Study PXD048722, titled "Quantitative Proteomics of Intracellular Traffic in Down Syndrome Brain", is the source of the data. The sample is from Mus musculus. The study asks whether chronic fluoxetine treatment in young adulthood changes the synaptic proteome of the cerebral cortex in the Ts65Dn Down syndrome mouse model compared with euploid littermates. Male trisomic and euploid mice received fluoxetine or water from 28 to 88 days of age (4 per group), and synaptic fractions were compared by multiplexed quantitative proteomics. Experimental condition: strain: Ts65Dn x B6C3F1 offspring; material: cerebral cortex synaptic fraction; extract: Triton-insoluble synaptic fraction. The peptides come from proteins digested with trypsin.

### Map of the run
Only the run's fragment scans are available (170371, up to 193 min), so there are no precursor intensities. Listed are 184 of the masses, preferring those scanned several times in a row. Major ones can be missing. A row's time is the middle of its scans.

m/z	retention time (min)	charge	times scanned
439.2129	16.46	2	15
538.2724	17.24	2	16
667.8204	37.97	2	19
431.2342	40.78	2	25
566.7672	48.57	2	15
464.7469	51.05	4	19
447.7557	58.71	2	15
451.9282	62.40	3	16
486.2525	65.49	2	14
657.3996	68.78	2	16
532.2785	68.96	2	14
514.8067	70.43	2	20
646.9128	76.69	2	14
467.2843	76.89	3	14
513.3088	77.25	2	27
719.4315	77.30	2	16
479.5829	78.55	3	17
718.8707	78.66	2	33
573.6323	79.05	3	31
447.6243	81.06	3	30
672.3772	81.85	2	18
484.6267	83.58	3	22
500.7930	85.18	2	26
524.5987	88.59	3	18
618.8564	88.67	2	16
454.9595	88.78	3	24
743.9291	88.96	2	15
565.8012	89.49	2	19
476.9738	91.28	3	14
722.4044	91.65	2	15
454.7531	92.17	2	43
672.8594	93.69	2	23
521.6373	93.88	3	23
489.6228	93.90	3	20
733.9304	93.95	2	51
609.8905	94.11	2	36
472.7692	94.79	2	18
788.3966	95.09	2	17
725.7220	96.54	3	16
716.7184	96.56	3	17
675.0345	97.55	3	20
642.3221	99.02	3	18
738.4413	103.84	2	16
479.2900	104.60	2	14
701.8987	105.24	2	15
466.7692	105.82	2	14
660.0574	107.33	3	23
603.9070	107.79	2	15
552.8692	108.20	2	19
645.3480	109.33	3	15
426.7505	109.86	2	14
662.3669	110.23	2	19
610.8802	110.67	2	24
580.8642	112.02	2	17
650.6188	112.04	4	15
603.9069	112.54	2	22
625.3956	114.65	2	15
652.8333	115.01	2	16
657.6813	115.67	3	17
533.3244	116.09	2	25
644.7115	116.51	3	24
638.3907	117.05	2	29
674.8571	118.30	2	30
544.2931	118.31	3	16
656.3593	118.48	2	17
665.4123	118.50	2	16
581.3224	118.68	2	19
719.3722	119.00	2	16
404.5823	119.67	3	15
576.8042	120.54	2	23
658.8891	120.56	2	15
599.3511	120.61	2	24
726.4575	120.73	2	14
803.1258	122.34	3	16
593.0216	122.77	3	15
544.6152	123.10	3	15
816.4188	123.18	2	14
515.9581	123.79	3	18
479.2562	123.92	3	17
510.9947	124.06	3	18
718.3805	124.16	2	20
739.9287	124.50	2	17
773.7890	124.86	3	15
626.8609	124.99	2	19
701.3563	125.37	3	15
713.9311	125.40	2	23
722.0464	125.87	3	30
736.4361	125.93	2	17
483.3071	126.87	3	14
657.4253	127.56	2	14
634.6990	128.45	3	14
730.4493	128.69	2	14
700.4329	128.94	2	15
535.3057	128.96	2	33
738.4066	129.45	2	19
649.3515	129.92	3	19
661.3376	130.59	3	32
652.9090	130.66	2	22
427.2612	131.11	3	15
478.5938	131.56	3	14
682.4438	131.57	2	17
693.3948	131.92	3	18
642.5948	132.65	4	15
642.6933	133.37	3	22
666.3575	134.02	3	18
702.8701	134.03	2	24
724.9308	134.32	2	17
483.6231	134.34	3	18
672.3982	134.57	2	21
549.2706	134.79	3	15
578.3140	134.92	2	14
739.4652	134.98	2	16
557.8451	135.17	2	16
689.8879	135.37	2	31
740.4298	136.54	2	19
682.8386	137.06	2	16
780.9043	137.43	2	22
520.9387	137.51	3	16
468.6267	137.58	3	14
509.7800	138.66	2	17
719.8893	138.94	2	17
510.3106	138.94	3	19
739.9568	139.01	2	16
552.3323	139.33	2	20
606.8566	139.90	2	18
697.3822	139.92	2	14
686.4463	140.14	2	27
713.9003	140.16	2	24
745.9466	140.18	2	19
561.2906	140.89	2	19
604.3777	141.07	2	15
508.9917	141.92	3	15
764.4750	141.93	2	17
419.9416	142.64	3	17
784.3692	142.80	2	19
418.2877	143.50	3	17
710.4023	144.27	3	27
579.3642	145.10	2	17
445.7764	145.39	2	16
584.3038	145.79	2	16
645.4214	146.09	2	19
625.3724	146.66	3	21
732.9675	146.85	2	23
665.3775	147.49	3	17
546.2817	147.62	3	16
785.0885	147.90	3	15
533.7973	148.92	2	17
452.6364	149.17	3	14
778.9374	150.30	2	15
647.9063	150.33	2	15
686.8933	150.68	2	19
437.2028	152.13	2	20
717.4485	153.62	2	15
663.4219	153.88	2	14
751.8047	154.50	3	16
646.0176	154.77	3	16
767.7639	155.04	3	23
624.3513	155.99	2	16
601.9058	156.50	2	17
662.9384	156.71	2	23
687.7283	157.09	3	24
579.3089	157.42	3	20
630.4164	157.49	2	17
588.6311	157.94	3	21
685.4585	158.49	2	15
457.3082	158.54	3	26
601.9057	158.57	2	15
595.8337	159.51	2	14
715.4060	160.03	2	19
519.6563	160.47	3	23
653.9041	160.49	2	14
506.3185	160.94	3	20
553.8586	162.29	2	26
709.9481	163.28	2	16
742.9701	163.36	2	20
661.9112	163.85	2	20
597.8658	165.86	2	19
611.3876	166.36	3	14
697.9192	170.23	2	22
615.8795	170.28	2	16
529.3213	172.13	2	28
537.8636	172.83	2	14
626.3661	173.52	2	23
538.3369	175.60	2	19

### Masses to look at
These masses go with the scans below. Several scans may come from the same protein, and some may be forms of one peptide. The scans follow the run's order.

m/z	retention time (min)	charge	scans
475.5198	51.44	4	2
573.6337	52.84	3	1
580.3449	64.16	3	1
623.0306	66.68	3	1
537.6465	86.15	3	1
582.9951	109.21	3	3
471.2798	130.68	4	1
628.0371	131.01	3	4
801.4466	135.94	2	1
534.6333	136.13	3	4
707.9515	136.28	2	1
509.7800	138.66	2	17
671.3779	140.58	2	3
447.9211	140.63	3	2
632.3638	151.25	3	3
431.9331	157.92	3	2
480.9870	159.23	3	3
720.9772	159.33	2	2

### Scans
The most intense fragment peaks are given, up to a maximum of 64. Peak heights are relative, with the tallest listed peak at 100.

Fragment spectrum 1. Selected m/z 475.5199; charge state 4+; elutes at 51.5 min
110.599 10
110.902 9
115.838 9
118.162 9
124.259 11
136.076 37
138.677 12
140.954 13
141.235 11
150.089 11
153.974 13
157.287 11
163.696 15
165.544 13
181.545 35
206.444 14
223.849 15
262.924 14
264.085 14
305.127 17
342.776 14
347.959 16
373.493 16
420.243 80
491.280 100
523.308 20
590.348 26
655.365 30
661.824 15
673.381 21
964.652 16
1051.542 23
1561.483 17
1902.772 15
Top hit: (tmtpro)-DAVTYTEHAK(tmtpro)R [moderate]
Peaks accounted for: Y immonium at 136.076, b1 at 420.243, b2 at 491.280, y6^2+ at 523.308, b3 at 590.348, y8^2+ at 655.365, b4-H2O at 673.381

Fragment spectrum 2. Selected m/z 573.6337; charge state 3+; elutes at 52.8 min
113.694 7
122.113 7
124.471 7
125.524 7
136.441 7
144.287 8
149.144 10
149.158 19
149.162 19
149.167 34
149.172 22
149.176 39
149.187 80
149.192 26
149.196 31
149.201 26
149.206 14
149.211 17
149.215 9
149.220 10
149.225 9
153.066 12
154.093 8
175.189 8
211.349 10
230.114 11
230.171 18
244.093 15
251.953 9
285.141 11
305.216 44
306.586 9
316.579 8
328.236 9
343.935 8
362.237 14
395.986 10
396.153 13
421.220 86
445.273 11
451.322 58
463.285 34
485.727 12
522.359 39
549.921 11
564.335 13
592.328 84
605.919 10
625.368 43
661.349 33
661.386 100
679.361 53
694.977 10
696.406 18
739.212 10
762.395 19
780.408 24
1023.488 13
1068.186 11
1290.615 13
Top hit: (tmtpro)-GTESTQDACAK(tmtpro) [very strong]
Peaks accounted for: cleaved tag at 305.216, b1 at 362.237, b2-H2O at 445.273, y1 at 451.322, b2 at 463.285, y2 at 522.359, a3 at 564.335, b3 at 592.328, y3 at 625.368, b4-H2O at 661.349, b4 at 679.361, y4 at 696.406, b5-H2O at 762.395, b5 at 780.408, b7 at 1023.488

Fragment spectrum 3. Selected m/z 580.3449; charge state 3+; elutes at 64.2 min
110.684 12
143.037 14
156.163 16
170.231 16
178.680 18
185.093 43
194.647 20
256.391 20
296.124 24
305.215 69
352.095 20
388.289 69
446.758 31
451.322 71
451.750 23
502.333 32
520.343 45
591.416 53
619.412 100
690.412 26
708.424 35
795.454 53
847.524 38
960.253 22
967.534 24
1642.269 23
Top hit: K(tmtpro)SVIDPSEQK(tmtpro) [strong]
Peaks accounted for: internal PS at 185.093, cleaved tag at 305.215, y5^2+ at 446.758, y1 at 451.322, b2-H2O at 502.333, b2 at 520.343, a3 at 591.416, b3 at 619.412, y3-H2O at 690.412, y3 at 708.424, y4 at 795.454, b5 at 847.524

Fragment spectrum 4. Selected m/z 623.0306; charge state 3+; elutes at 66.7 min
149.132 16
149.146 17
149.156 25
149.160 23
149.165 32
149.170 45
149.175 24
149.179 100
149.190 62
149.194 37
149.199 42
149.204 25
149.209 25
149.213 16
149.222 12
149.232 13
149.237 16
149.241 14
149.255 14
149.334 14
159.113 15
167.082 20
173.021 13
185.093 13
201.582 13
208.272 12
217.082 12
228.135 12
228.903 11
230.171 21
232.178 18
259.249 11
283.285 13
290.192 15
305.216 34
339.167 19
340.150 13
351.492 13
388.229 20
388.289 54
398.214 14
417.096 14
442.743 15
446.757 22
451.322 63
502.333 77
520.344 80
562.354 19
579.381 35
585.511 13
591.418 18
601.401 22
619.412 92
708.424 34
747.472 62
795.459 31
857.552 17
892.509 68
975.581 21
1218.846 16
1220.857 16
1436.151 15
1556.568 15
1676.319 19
Top hit: K(tmtpro)SVQIDPSEQK(tmtpro) [very strong]
Peaks accounted for: y2^2+ at 290.192, cleaved tag at 305.216, y5^2+ at 446.757, y1 at 451.322, b2-H2O at 502.333, b2 at 520.344, y2-NH3 at 562.354, y2 at 579.381, a3 at 591.418, b3-H2O at 601.401, b3 at 619.412, y3 at 708.424, b4 at 747.472, y4 at 795.459, y5 at 892.509, b6 at 975.581

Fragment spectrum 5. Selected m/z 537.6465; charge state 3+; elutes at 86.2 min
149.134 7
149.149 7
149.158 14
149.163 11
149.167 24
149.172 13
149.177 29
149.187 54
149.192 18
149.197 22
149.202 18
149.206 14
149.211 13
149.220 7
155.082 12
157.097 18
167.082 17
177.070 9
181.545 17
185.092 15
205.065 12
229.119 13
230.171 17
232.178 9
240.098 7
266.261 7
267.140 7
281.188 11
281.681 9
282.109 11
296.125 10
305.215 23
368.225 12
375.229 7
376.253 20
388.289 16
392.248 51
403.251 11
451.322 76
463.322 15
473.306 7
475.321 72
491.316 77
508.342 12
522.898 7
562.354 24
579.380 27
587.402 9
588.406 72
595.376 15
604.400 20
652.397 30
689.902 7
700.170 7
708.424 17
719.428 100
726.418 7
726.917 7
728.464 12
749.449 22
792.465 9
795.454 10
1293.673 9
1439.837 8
Compared with scan 3, this peptide measures about 128.10 Da lighter. Shared peaks include scan 3's y1, y3 and y4. Shifted by that mass: that scan's b2 to 392.248 (b1 here), b3 to 491.316 (b2 here), b5 to 719.428 (b4 here).
Top hit: (tmtpro)-SVIDPSEQK(tmtpro) [very strong]
Peaks accounted for: y2-NH3^2+ at 281.681, cleaved tag at 305.215, b1 at 392.248, y1 at 451.322, a2 at 463.322, b2-H2O at 473.306, b2 at 491.316, y2-NH3 at 562.354, y2 at 579.380, b3 at 604.400, y3 at 708.424, b4 at 719.428, y4 at 795.454

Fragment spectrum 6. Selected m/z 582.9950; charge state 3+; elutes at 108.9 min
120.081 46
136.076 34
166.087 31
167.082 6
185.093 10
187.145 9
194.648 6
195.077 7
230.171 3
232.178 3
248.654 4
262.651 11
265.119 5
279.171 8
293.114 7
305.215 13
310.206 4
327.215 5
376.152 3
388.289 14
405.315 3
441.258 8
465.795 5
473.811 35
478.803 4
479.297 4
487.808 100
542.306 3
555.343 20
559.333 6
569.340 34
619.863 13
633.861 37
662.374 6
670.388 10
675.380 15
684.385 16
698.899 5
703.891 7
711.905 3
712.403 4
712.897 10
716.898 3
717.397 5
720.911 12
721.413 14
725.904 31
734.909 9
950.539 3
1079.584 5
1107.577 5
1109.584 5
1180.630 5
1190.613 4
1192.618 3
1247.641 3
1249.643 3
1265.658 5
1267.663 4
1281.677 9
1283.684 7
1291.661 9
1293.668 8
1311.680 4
Top hit: RGINTK(tmtpro)YETTIF [very strong]
Peaks accounted for: F immonium at 120.081, Y immonium at 136.076, y1 at 166.087, b5-H2O^2+ at 262.651, internal YE-CO at 265.119, y2 at 279.171, internal YE at 293.114, cleaved tag at 305.215, b3 at 327.215, b4 at 441.258, b6-H2O^2+ at 478.803, b6-NH3^2+ at 479.297, b6^2+ at 487.808, b5 at 542.306, b7^2+ at 569.340, b8^2+ at 633.861, b9-H2O^2+ at 675.380, b9^2+ at 684.385, b10-H2O^2+ at 725.904, b10^2+ at 734.909

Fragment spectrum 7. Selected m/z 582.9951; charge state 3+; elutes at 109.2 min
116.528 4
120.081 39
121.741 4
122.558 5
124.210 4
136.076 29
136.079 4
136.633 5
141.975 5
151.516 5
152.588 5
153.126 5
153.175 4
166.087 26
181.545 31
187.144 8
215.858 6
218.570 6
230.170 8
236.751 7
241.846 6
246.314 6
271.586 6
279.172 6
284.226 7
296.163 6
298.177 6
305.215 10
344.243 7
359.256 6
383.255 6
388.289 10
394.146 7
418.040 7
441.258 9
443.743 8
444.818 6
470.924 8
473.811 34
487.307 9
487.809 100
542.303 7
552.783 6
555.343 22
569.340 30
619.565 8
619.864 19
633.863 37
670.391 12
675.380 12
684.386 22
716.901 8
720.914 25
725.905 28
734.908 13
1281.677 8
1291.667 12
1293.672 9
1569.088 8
The same precursor as scan 6 and at about the same time. The peaks in common include that scan's b5, b6^2+, b7^2+, b8^2+, b9^2+, b10^2+, y1 and y2.
Top hit: RGINTK(tmtpro)YETTIF [very strong]
Peaks accounted for: F immonium at 120.081, Y immonium at 136.076, y1 at 166.087, y2 at 279.172, cleaved tag at 305.215, b4 at 441.258, b6^2+ at 487.809, b5 at 542.303, b7^2+ at 569.340, b8^2+ at 633.863, b9-H2O^2+ at 675.380, b9^2+ at 684.386, b10-H2O^2+ at 725.905, b10^2+ at 734.908

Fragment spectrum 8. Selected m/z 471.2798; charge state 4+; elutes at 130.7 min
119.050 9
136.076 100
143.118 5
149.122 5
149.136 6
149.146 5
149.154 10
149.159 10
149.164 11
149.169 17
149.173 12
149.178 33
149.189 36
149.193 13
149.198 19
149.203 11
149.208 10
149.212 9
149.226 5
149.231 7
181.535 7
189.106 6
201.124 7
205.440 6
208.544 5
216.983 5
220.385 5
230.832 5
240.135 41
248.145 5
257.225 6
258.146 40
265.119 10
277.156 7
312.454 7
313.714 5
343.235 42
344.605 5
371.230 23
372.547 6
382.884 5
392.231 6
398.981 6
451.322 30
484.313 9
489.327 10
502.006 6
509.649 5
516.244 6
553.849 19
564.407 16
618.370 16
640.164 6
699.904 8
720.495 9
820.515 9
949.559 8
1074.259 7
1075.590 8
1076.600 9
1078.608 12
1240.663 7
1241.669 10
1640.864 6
Top hit: ISGLIYEETRGVLK(tmtpro) [very strong]
Peaks accounted for: Y immonium at 136.076, b2 at 201.124, b3-H2O at 240.135, b3 at 258.146, internal IY at 277.156, a4 at 343.235, b4 at 371.230, y1 at 451.322, b5 at 484.313, y6^2+ at 489.327, internal EETR at 516.244, y7^2+ at 553.849, y2 at 564.407, y8^2+ at 618.370, y9^2+ at 699.904, y4 at 720.495

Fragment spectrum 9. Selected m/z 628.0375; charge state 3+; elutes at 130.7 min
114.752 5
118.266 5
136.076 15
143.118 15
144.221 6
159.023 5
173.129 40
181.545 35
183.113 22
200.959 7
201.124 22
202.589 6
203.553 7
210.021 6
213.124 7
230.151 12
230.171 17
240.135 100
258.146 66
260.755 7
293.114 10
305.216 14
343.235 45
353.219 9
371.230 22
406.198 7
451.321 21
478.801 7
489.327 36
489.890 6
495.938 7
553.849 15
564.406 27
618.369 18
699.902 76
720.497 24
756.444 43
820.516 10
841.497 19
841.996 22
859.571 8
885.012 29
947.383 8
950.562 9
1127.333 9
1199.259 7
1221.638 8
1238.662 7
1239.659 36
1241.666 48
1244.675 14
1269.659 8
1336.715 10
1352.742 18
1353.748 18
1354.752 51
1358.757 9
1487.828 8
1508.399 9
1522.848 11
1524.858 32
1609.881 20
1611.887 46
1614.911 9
The same neutral mass as scan 8, at another charge and at about the same time. Recurring here: scan 8's b4, y1, y2, y4, y6^2+, y7^2+, y8^2+ and y9^2+.
Top hit: ISGLIYEETRGVLK(tmtpro) [very strong]
Peaks accounted for: Y immonium at 136.076, a2 at 173.129, b2-H2O at 183.113, b2 at 201.124, a3 at 230.151, b3-H2O at 240.135, b3 at 258.146, internal YE at 293.114, cleaved tag at 305.216, a4 at 343.235, b4-H2O at 353.219, b4 at 371.230, internal IYE at 406.198, y1 at 451.321, y6^2+ at 489.327, y7^2+ at 553.849, y2 at 564.406, y8^2+ at 618.369, y9^2+ at 699.902, y4 at 720.497, y10^2+ at 756.444, y12^2+ at 841.497, y12^2+ isotope at 841.996, y5-NH3 at 859.571, y13^2+ at 885.012

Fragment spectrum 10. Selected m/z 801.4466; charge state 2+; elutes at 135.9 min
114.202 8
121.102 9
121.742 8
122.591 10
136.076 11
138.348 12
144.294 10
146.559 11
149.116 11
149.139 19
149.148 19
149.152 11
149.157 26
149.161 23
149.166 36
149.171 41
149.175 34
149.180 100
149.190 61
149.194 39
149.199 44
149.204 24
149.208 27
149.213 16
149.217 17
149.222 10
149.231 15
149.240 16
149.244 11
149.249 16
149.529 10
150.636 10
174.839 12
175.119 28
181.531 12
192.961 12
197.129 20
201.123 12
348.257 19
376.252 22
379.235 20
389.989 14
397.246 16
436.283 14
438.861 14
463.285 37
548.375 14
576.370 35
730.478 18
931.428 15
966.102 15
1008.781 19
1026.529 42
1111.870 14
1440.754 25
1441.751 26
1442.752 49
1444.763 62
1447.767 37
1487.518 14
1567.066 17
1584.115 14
Top hit: (tmtpro)-ASIPVVTYYER [strong]
Peaks accounted for: Y immonium at 136.076, y1 at 175.119, a1 at 348.257, b1 at 376.252, b2 at 463.285, a3 at 548.375, b3 at 576.370, y8 at 1026.529

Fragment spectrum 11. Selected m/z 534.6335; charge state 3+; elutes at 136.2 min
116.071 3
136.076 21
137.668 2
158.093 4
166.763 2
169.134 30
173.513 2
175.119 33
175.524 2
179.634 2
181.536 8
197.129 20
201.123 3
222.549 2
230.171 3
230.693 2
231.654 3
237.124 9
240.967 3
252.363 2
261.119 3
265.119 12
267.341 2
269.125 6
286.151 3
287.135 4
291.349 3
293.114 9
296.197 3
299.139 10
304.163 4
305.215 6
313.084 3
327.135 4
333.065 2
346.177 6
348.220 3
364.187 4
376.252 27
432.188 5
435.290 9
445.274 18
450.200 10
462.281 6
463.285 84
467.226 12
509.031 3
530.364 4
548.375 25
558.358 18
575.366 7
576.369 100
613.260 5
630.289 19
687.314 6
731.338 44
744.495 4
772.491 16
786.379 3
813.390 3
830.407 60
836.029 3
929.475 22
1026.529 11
The same neutral mass as scan 10, in a different charge state and at about the same time. The peaks in common include scan 10's b1, b2, b3, y1 and y8.
Top hit: (tmtpro)-ASIPVVTYYER [very strong]
Peaks accounted for: Y immonium at 136.076, y1-NH3 at 158.093, internal PV-CO at 169.134, y1 at 175.119, internal PV at 197.129, internal SI at 201.123, internal TY-CO at 237.124, internal TY at 265.119, y2-H2O at 286.151, y2-NH3 at 287.135, internal YE at 293.114, internal PVV at 296.197, internal YY-CO at 299.139, y2 at 304.163, cleaved tag at 305.215, internal YY at 327.135, internal VTY-H2O at 346.177, internal VTY at 364.187, b1 at 376.252, a2 at 435.290, b2-H2O at 445.274, y3-NH3 at 450.200, b2 at 463.285, y3 at 467.226, a3 at 548.375, b3-H2O at 558.358, b3 at 576.369, y4-NH3 at 613.260, y4 at 630.289, y5 at 731.338, a5 at 744.495, b5 at 772.491, y6 at 830.407, y7 at 929.475, y8 at 1026.529

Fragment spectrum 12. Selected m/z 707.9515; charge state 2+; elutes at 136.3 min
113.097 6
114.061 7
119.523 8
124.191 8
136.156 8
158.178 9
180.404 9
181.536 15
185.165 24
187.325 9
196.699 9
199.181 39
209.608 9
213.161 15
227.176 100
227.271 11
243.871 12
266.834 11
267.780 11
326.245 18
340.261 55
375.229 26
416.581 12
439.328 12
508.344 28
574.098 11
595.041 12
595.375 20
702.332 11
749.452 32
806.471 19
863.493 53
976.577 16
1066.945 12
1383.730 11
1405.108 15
Top hit: IILVIGGPGSGK(tmtpro) [very strong]
Peaks accounted for: internal LV-CO at 185.165, a2 at 199.181, internal LV at 213.161, b2 at 227.176, internal ILV at 326.245, b3 at 340.261, b4 at 439.328, y2 at 508.344, y3 at 595.375, y5 at 749.452, y6 at 806.471, y7 at 863.493, y8 at 976.577

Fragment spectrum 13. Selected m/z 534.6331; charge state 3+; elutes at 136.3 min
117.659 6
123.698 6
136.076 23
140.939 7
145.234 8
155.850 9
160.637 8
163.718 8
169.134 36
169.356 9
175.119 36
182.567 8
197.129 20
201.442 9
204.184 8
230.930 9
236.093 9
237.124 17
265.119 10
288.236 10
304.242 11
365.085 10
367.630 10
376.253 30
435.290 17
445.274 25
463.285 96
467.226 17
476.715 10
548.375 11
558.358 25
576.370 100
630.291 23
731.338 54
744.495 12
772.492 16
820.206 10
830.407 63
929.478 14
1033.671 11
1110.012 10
The same neutral mass as scan 10, in a different charge state and at about the same time. The peaks in common include that scan's b1, b2, b3 and y1.
Top hit: (tmtpro)-ASIPVVTYYER [very strong]
Peaks accounted for: Y immonium at 136.076, internal PV-CO at 169.134, y1 at 175.119, internal PV at 197.129, internal TY-CO at 237.124, internal TY at 265.119, b1 at 376.253, a2 at 435.290, b2-H2O at 445.274, b2 at 463.285, y3 at 467.226, a3 at 548.375, b3-H2O at 558.358, b3 at 576.370, y4 at 630.291, y5 at 731.338, a5 at 744.495, b5 at 772.492, y6 at 830.407, y7 at 929.478

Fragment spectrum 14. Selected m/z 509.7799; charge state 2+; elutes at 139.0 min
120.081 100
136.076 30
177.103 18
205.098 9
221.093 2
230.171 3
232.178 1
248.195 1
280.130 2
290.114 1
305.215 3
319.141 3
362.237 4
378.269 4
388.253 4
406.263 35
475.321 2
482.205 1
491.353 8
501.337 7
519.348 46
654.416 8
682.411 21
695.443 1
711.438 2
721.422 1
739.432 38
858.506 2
Top hit: (tmtpro)-TLYGFGG [strong]
Peaks accounted for: F immonium at 120.081, Y immonium at 136.076, internal GF-CO at 177.103, internal GF at 205.098, internal YG at 221.093, y3 at 280.130, cleaved tag at 305.215, y4-H2O at 319.141, a1 at 378.269, b1 at 406.263, a2 at 491.353, b2-H2O at 501.337, b2 at 519.348, a3 at 654.416, b3 at 682.411, a4 at 711.438, b4-H2O at 721.422, b4 at 739.432

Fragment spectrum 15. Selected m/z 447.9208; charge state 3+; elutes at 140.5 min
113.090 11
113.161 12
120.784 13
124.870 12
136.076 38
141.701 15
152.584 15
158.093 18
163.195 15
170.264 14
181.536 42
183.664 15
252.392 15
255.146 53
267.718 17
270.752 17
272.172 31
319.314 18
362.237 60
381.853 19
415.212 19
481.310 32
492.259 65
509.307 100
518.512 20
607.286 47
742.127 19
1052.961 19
Top hit: (tmtpro)-GFLIDGYPR [very strong]
Peaks accounted for: Y immonium at 136.076, y1-NH3 at 158.093, y2-NH3 at 255.146, y2 at 272.172, b1 at 362.237, a2 at 481.310, y4 at 492.259, b2 at 509.307, y5 at 607.286

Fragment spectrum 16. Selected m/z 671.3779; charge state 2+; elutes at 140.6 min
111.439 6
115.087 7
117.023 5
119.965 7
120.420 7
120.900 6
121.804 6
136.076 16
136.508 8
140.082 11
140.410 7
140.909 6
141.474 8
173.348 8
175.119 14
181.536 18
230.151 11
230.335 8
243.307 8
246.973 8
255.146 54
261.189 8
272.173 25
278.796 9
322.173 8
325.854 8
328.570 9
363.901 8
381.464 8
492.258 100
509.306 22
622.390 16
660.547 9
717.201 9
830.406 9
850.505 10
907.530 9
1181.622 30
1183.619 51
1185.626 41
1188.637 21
Same neutral mass as scan 15, in a different charge state and at about the same time. The peaks in common include scan 15's b2, y2 and y4.
Top hit: (tmtpro)-GFLIDGYPR [very strong]
Peaks accounted for: Y immonium at 136.076, y1 at 175.119, y2-NH3 at 255.146, y2 at 272.173, y4 at 492.258, b2 at 509.306, b3 at 622.390, b5 at 850.505, b6 at 907.530

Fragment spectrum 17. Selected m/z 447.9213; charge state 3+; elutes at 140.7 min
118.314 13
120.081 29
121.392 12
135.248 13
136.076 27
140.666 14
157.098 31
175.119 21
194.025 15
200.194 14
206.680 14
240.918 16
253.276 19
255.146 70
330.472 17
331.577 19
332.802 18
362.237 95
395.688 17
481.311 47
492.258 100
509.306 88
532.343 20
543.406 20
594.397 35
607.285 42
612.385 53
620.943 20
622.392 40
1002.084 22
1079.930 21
The same neutral mass as scan 16, at another charge and at about the same time. The peaks in common include that scan's b2, b3, y1 and y4.
Top hit: (tmtpro)-GFLIDGYPR [very strong]
Peaks accounted for: F immonium at 120.081, Y immonium at 136.076, y1 at 175.119, y2-NH3 at 255.146, b1 at 362.237, a2 at 481.311, y4 at 492.258, b2 at 509.306, a3 at 594.397, y5 at 607.285, b3 at 622.392

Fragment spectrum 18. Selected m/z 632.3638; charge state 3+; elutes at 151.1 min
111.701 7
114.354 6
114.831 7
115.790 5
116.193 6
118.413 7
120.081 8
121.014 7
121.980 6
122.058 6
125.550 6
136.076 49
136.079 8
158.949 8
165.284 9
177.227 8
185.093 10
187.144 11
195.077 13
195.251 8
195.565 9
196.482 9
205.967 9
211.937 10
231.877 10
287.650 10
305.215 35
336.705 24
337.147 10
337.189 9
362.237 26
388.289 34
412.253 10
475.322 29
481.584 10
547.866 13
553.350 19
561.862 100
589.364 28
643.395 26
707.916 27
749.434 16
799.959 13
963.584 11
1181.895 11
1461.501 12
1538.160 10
Relative to scan 7, this peptide measures about 148.11 Da heavier. Shifted by that mass, divided by the ion's charge: that scan's b4 to 589.364 (b3 here), b6^2+ to 561.862 (b5^2+ here), b7^2+ to 643.395 (b6^2+ here), b8^2+ to 707.916 (b7^2+ here).
Top hit: (tmtpro)-GINTK(tmtpro)YETTIF [very strong]
Peaks accounted for: F immonium at 120.081, Y immonium at 136.076, cleaved tag at 305.215, b1 at 362.237, b2 at 475.322, b5-NH3^2+ at 553.350, b5^2+ at 561.862, b3 at 589.364, b6^2+ at 643.395, b7^2+ at 707.916, b8-H2O^2+ at 749.434, b9-H2O^2+ at 799.959

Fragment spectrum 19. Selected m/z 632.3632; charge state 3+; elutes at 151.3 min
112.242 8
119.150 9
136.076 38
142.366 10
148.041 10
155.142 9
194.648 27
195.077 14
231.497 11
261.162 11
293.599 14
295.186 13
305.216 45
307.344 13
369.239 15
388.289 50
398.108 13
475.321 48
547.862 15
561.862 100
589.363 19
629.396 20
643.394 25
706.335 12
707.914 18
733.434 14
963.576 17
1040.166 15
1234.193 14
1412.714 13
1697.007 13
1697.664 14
Same precursor as scan 18 and at about the same time. The peaks in common include that scan's b2, b3, b5^2+, b6^2+ and b7^2+.
Top hit: (tmtpro)-GINTK(tmtpro)YETTIF [very strong]
Peaks accounted for: Y immonium at 136.076, y2-H2O at 261.162, cleaved tag at 305.216, b2 at 475.321, b5^2+ at 561.862, b3 at 589.363, b6^2+ at 643.394, b7^2+ at 707.914

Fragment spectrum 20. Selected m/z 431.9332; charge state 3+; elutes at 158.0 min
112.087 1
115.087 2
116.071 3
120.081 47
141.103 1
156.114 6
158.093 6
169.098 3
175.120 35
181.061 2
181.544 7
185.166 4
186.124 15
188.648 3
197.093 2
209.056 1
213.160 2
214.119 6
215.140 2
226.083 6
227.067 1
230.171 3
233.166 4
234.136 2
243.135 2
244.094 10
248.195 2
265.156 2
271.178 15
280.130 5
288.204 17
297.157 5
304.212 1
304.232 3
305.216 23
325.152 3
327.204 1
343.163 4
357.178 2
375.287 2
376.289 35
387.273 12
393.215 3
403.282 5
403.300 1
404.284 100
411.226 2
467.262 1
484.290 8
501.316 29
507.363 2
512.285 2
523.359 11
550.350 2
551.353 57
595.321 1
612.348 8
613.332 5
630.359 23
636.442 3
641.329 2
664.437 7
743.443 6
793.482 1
Top hit: (tmtpro)-VFLENVIR [very strong]
Peaks accounted for: R-NH3 immonium at 112.087, F immonium at 120.081, y1-NH3 at 158.093, y1 at 175.120, internal VI-CO at 185.166, internal NV-CO at 186.124, internal VI at 213.160, internal NV at 214.119, internal LE-CO at 215.140, internal EN-H2O at 226.083, internal LE at 243.135, internal EN at 244.094, y2-NH3 at 271.178, y2 at 288.204, cleaved tag at 305.216, internal ENV-H2O at 325.152, internal NVI at 327.204, internal ENV at 343.163, internal LEN at 357.178, a1 at 376.289, y3 at 387.273, b1 at 404.284, y4-NH3 at 484.290, y4 at 501.316, a2 at 523.359, b2 at 551.353, y5-H2O at 612.348, y5-NH3 at 613.332, y5 at 630.359, a3 at 636.442, b3 at 664.437, y6 at 743.443, b4 at 793.482

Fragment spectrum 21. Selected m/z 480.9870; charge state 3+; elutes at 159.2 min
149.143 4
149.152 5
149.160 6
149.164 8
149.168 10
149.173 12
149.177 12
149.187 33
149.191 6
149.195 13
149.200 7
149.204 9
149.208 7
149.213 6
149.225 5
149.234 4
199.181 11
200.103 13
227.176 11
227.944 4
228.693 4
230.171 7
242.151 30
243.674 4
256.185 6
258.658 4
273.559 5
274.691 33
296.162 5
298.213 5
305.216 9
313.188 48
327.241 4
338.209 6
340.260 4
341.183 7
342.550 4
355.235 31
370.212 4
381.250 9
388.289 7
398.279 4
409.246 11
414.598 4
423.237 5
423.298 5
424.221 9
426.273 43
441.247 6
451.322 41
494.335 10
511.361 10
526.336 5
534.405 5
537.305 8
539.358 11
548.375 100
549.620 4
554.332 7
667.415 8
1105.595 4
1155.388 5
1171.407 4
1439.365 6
Top hit: ILQAIQLLPK(tmtpro) [very strong]
Peaks accounted for: a2 at 199.181, internal QA at 200.103, b2 at 227.176, internal LQ at 242.151, y2^2+ at 274.691, cleaved tag at 305.216, internal LQA at 313.188, a3 at 327.241, b3-NH3 at 338.209, b3 at 355.235, a4 at 398.279, b4-NH3 at 409.246, b4 at 426.273, internal QAIQ at 441.247, y1 at 451.322, a5 at 511.361, b5 at 539.358, y2 at 548.375, b6 at 667.415

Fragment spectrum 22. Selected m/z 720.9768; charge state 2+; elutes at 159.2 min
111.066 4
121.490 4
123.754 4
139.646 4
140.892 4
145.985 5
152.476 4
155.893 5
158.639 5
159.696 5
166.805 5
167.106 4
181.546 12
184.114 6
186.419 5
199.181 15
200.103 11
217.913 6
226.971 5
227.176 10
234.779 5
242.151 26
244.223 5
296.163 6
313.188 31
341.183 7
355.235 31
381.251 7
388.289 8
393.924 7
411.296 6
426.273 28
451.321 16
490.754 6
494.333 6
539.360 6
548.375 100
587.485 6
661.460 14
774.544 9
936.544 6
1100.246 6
Same neutral mass as scan 21, in a different charge state and at about the same time. Recurring here: scan 21's b2, b3, b4, b5, y1 and y2.
Top hit: ILQAIQLLPK(tmtpro) [very strong]
Peaks accounted for: a2 at 199.181, internal QA at 200.103, b2 at 227.176, internal LQ at 242.151, internal LQA at 313.188, b3 at 355.235, b4 at 426.273, y1 at 451.321, b5 at 539.360, y2 at 548.375, y3 at 661.460, y4 at 774.544

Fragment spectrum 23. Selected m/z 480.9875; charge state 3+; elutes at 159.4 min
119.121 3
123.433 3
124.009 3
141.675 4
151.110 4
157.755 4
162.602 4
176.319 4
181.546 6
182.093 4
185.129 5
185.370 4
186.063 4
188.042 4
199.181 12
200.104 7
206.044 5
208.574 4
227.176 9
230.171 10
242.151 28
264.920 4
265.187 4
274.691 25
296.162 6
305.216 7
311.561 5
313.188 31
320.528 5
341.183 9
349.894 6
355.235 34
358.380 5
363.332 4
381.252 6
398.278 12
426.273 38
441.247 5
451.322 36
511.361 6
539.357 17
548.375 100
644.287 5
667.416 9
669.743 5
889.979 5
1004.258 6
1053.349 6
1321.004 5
The same precursor as scan 21 and at about the same time. Recurring here: that scan's b2, b3, b4, b5, b6, y1, y2 and y2^2+.
Top hit: ILQAIQLLPK(tmtpro) [very strong]
Peaks accounted for: internal AI at 185.129, a2 at 199.181, internal QA at 200.104, b2 at 227.176, internal LQ at 242.151, y2^2+ at 274.691, cleaved tag at 305.216, internal LQA at 313.188, b3 at 355.235, a4 at 398.278, b4 at 426.273, internal QAIQ at 441.247, y1 at 451.322, a5 at 511.361, b5 at 539.357, y2 at 548.375, b6 at 667.416

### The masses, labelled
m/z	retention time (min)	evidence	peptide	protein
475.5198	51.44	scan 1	(tmtpro)-DAVTYTEHAK(tmtpro)R (uncertain)	H4c1, if the peptide is right
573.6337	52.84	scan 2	(tmtpro)-GTESTQDACAK(tmtpro)	Anks1b (or a close relative)
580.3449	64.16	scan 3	K(tmtpro)SVIDPSEQK(tmtpro)	a variant or close relative of Anks1b
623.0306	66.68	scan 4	K(tmtpro)SVQIDPSEQK(tmtpro)	Anks1b
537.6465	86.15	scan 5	(tmtpro)-SVIDPSEQK(tmtpro)	a variant or close relative of Anks1b
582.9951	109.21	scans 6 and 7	RGINTK(tmtpro)YETTIF	Anks1b
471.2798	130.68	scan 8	ISGLIYEETRGVLK(tmtpro)	H4c1
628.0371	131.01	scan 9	ISGLIYEETRGVLK(tmtpro)	H4c1
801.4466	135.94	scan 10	(tmtpro)-ASIPVVTYYER	Ak5
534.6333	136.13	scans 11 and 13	(tmtpro)-ASIPVVTYYER	Ak5
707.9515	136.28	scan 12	IILVIGGPGSGK(tmtpro)	Ak5
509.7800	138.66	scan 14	(tmtpro)-TLYGFGG	H4c1
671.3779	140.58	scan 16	(tmtpro)-GFLIDGYPR	Ak5 (or a close relative)
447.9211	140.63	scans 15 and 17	(tmtpro)-GFLIDGYPR	Ak5 (or a close relative)
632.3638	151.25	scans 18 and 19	(tmtpro)-GINTK(tmtpro)YETTIF	Anks1b
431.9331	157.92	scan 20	(tmtpro)-VFLENVIR	H4c1
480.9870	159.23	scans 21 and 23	ILQAIQLLPK(tmtpro)	Anks1b
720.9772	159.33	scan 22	ILQAIQLLPK(tmtpro)	Anks1b

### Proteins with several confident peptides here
- Scans 2, 3, 4, 5, 6, 7, 18, 19, 21, 22 and 23: 7 peptides of Ankyrin repeat and sterile alpha motif domain-containing protein 1B (Anks1b, Q8BIZ1) or of its close relatives.
- Scans 8, 9, 14 and 20: 3 peptides of Histone H4 (H4c1, P62806). These scans cover residues 47-68 and 97-103 of its 103 residues. Scan 1 may belong here too.
- Scans 10, 11, 12, 13, 15, 16 and 17: 3 peptides of Adenylate kinase isoenzyme 5 (Ak5, Q920P5). These scans cover residues 134-145, 457-465 and 524-534 of its 562 residues. 1 of the peptides could also come from a close relative.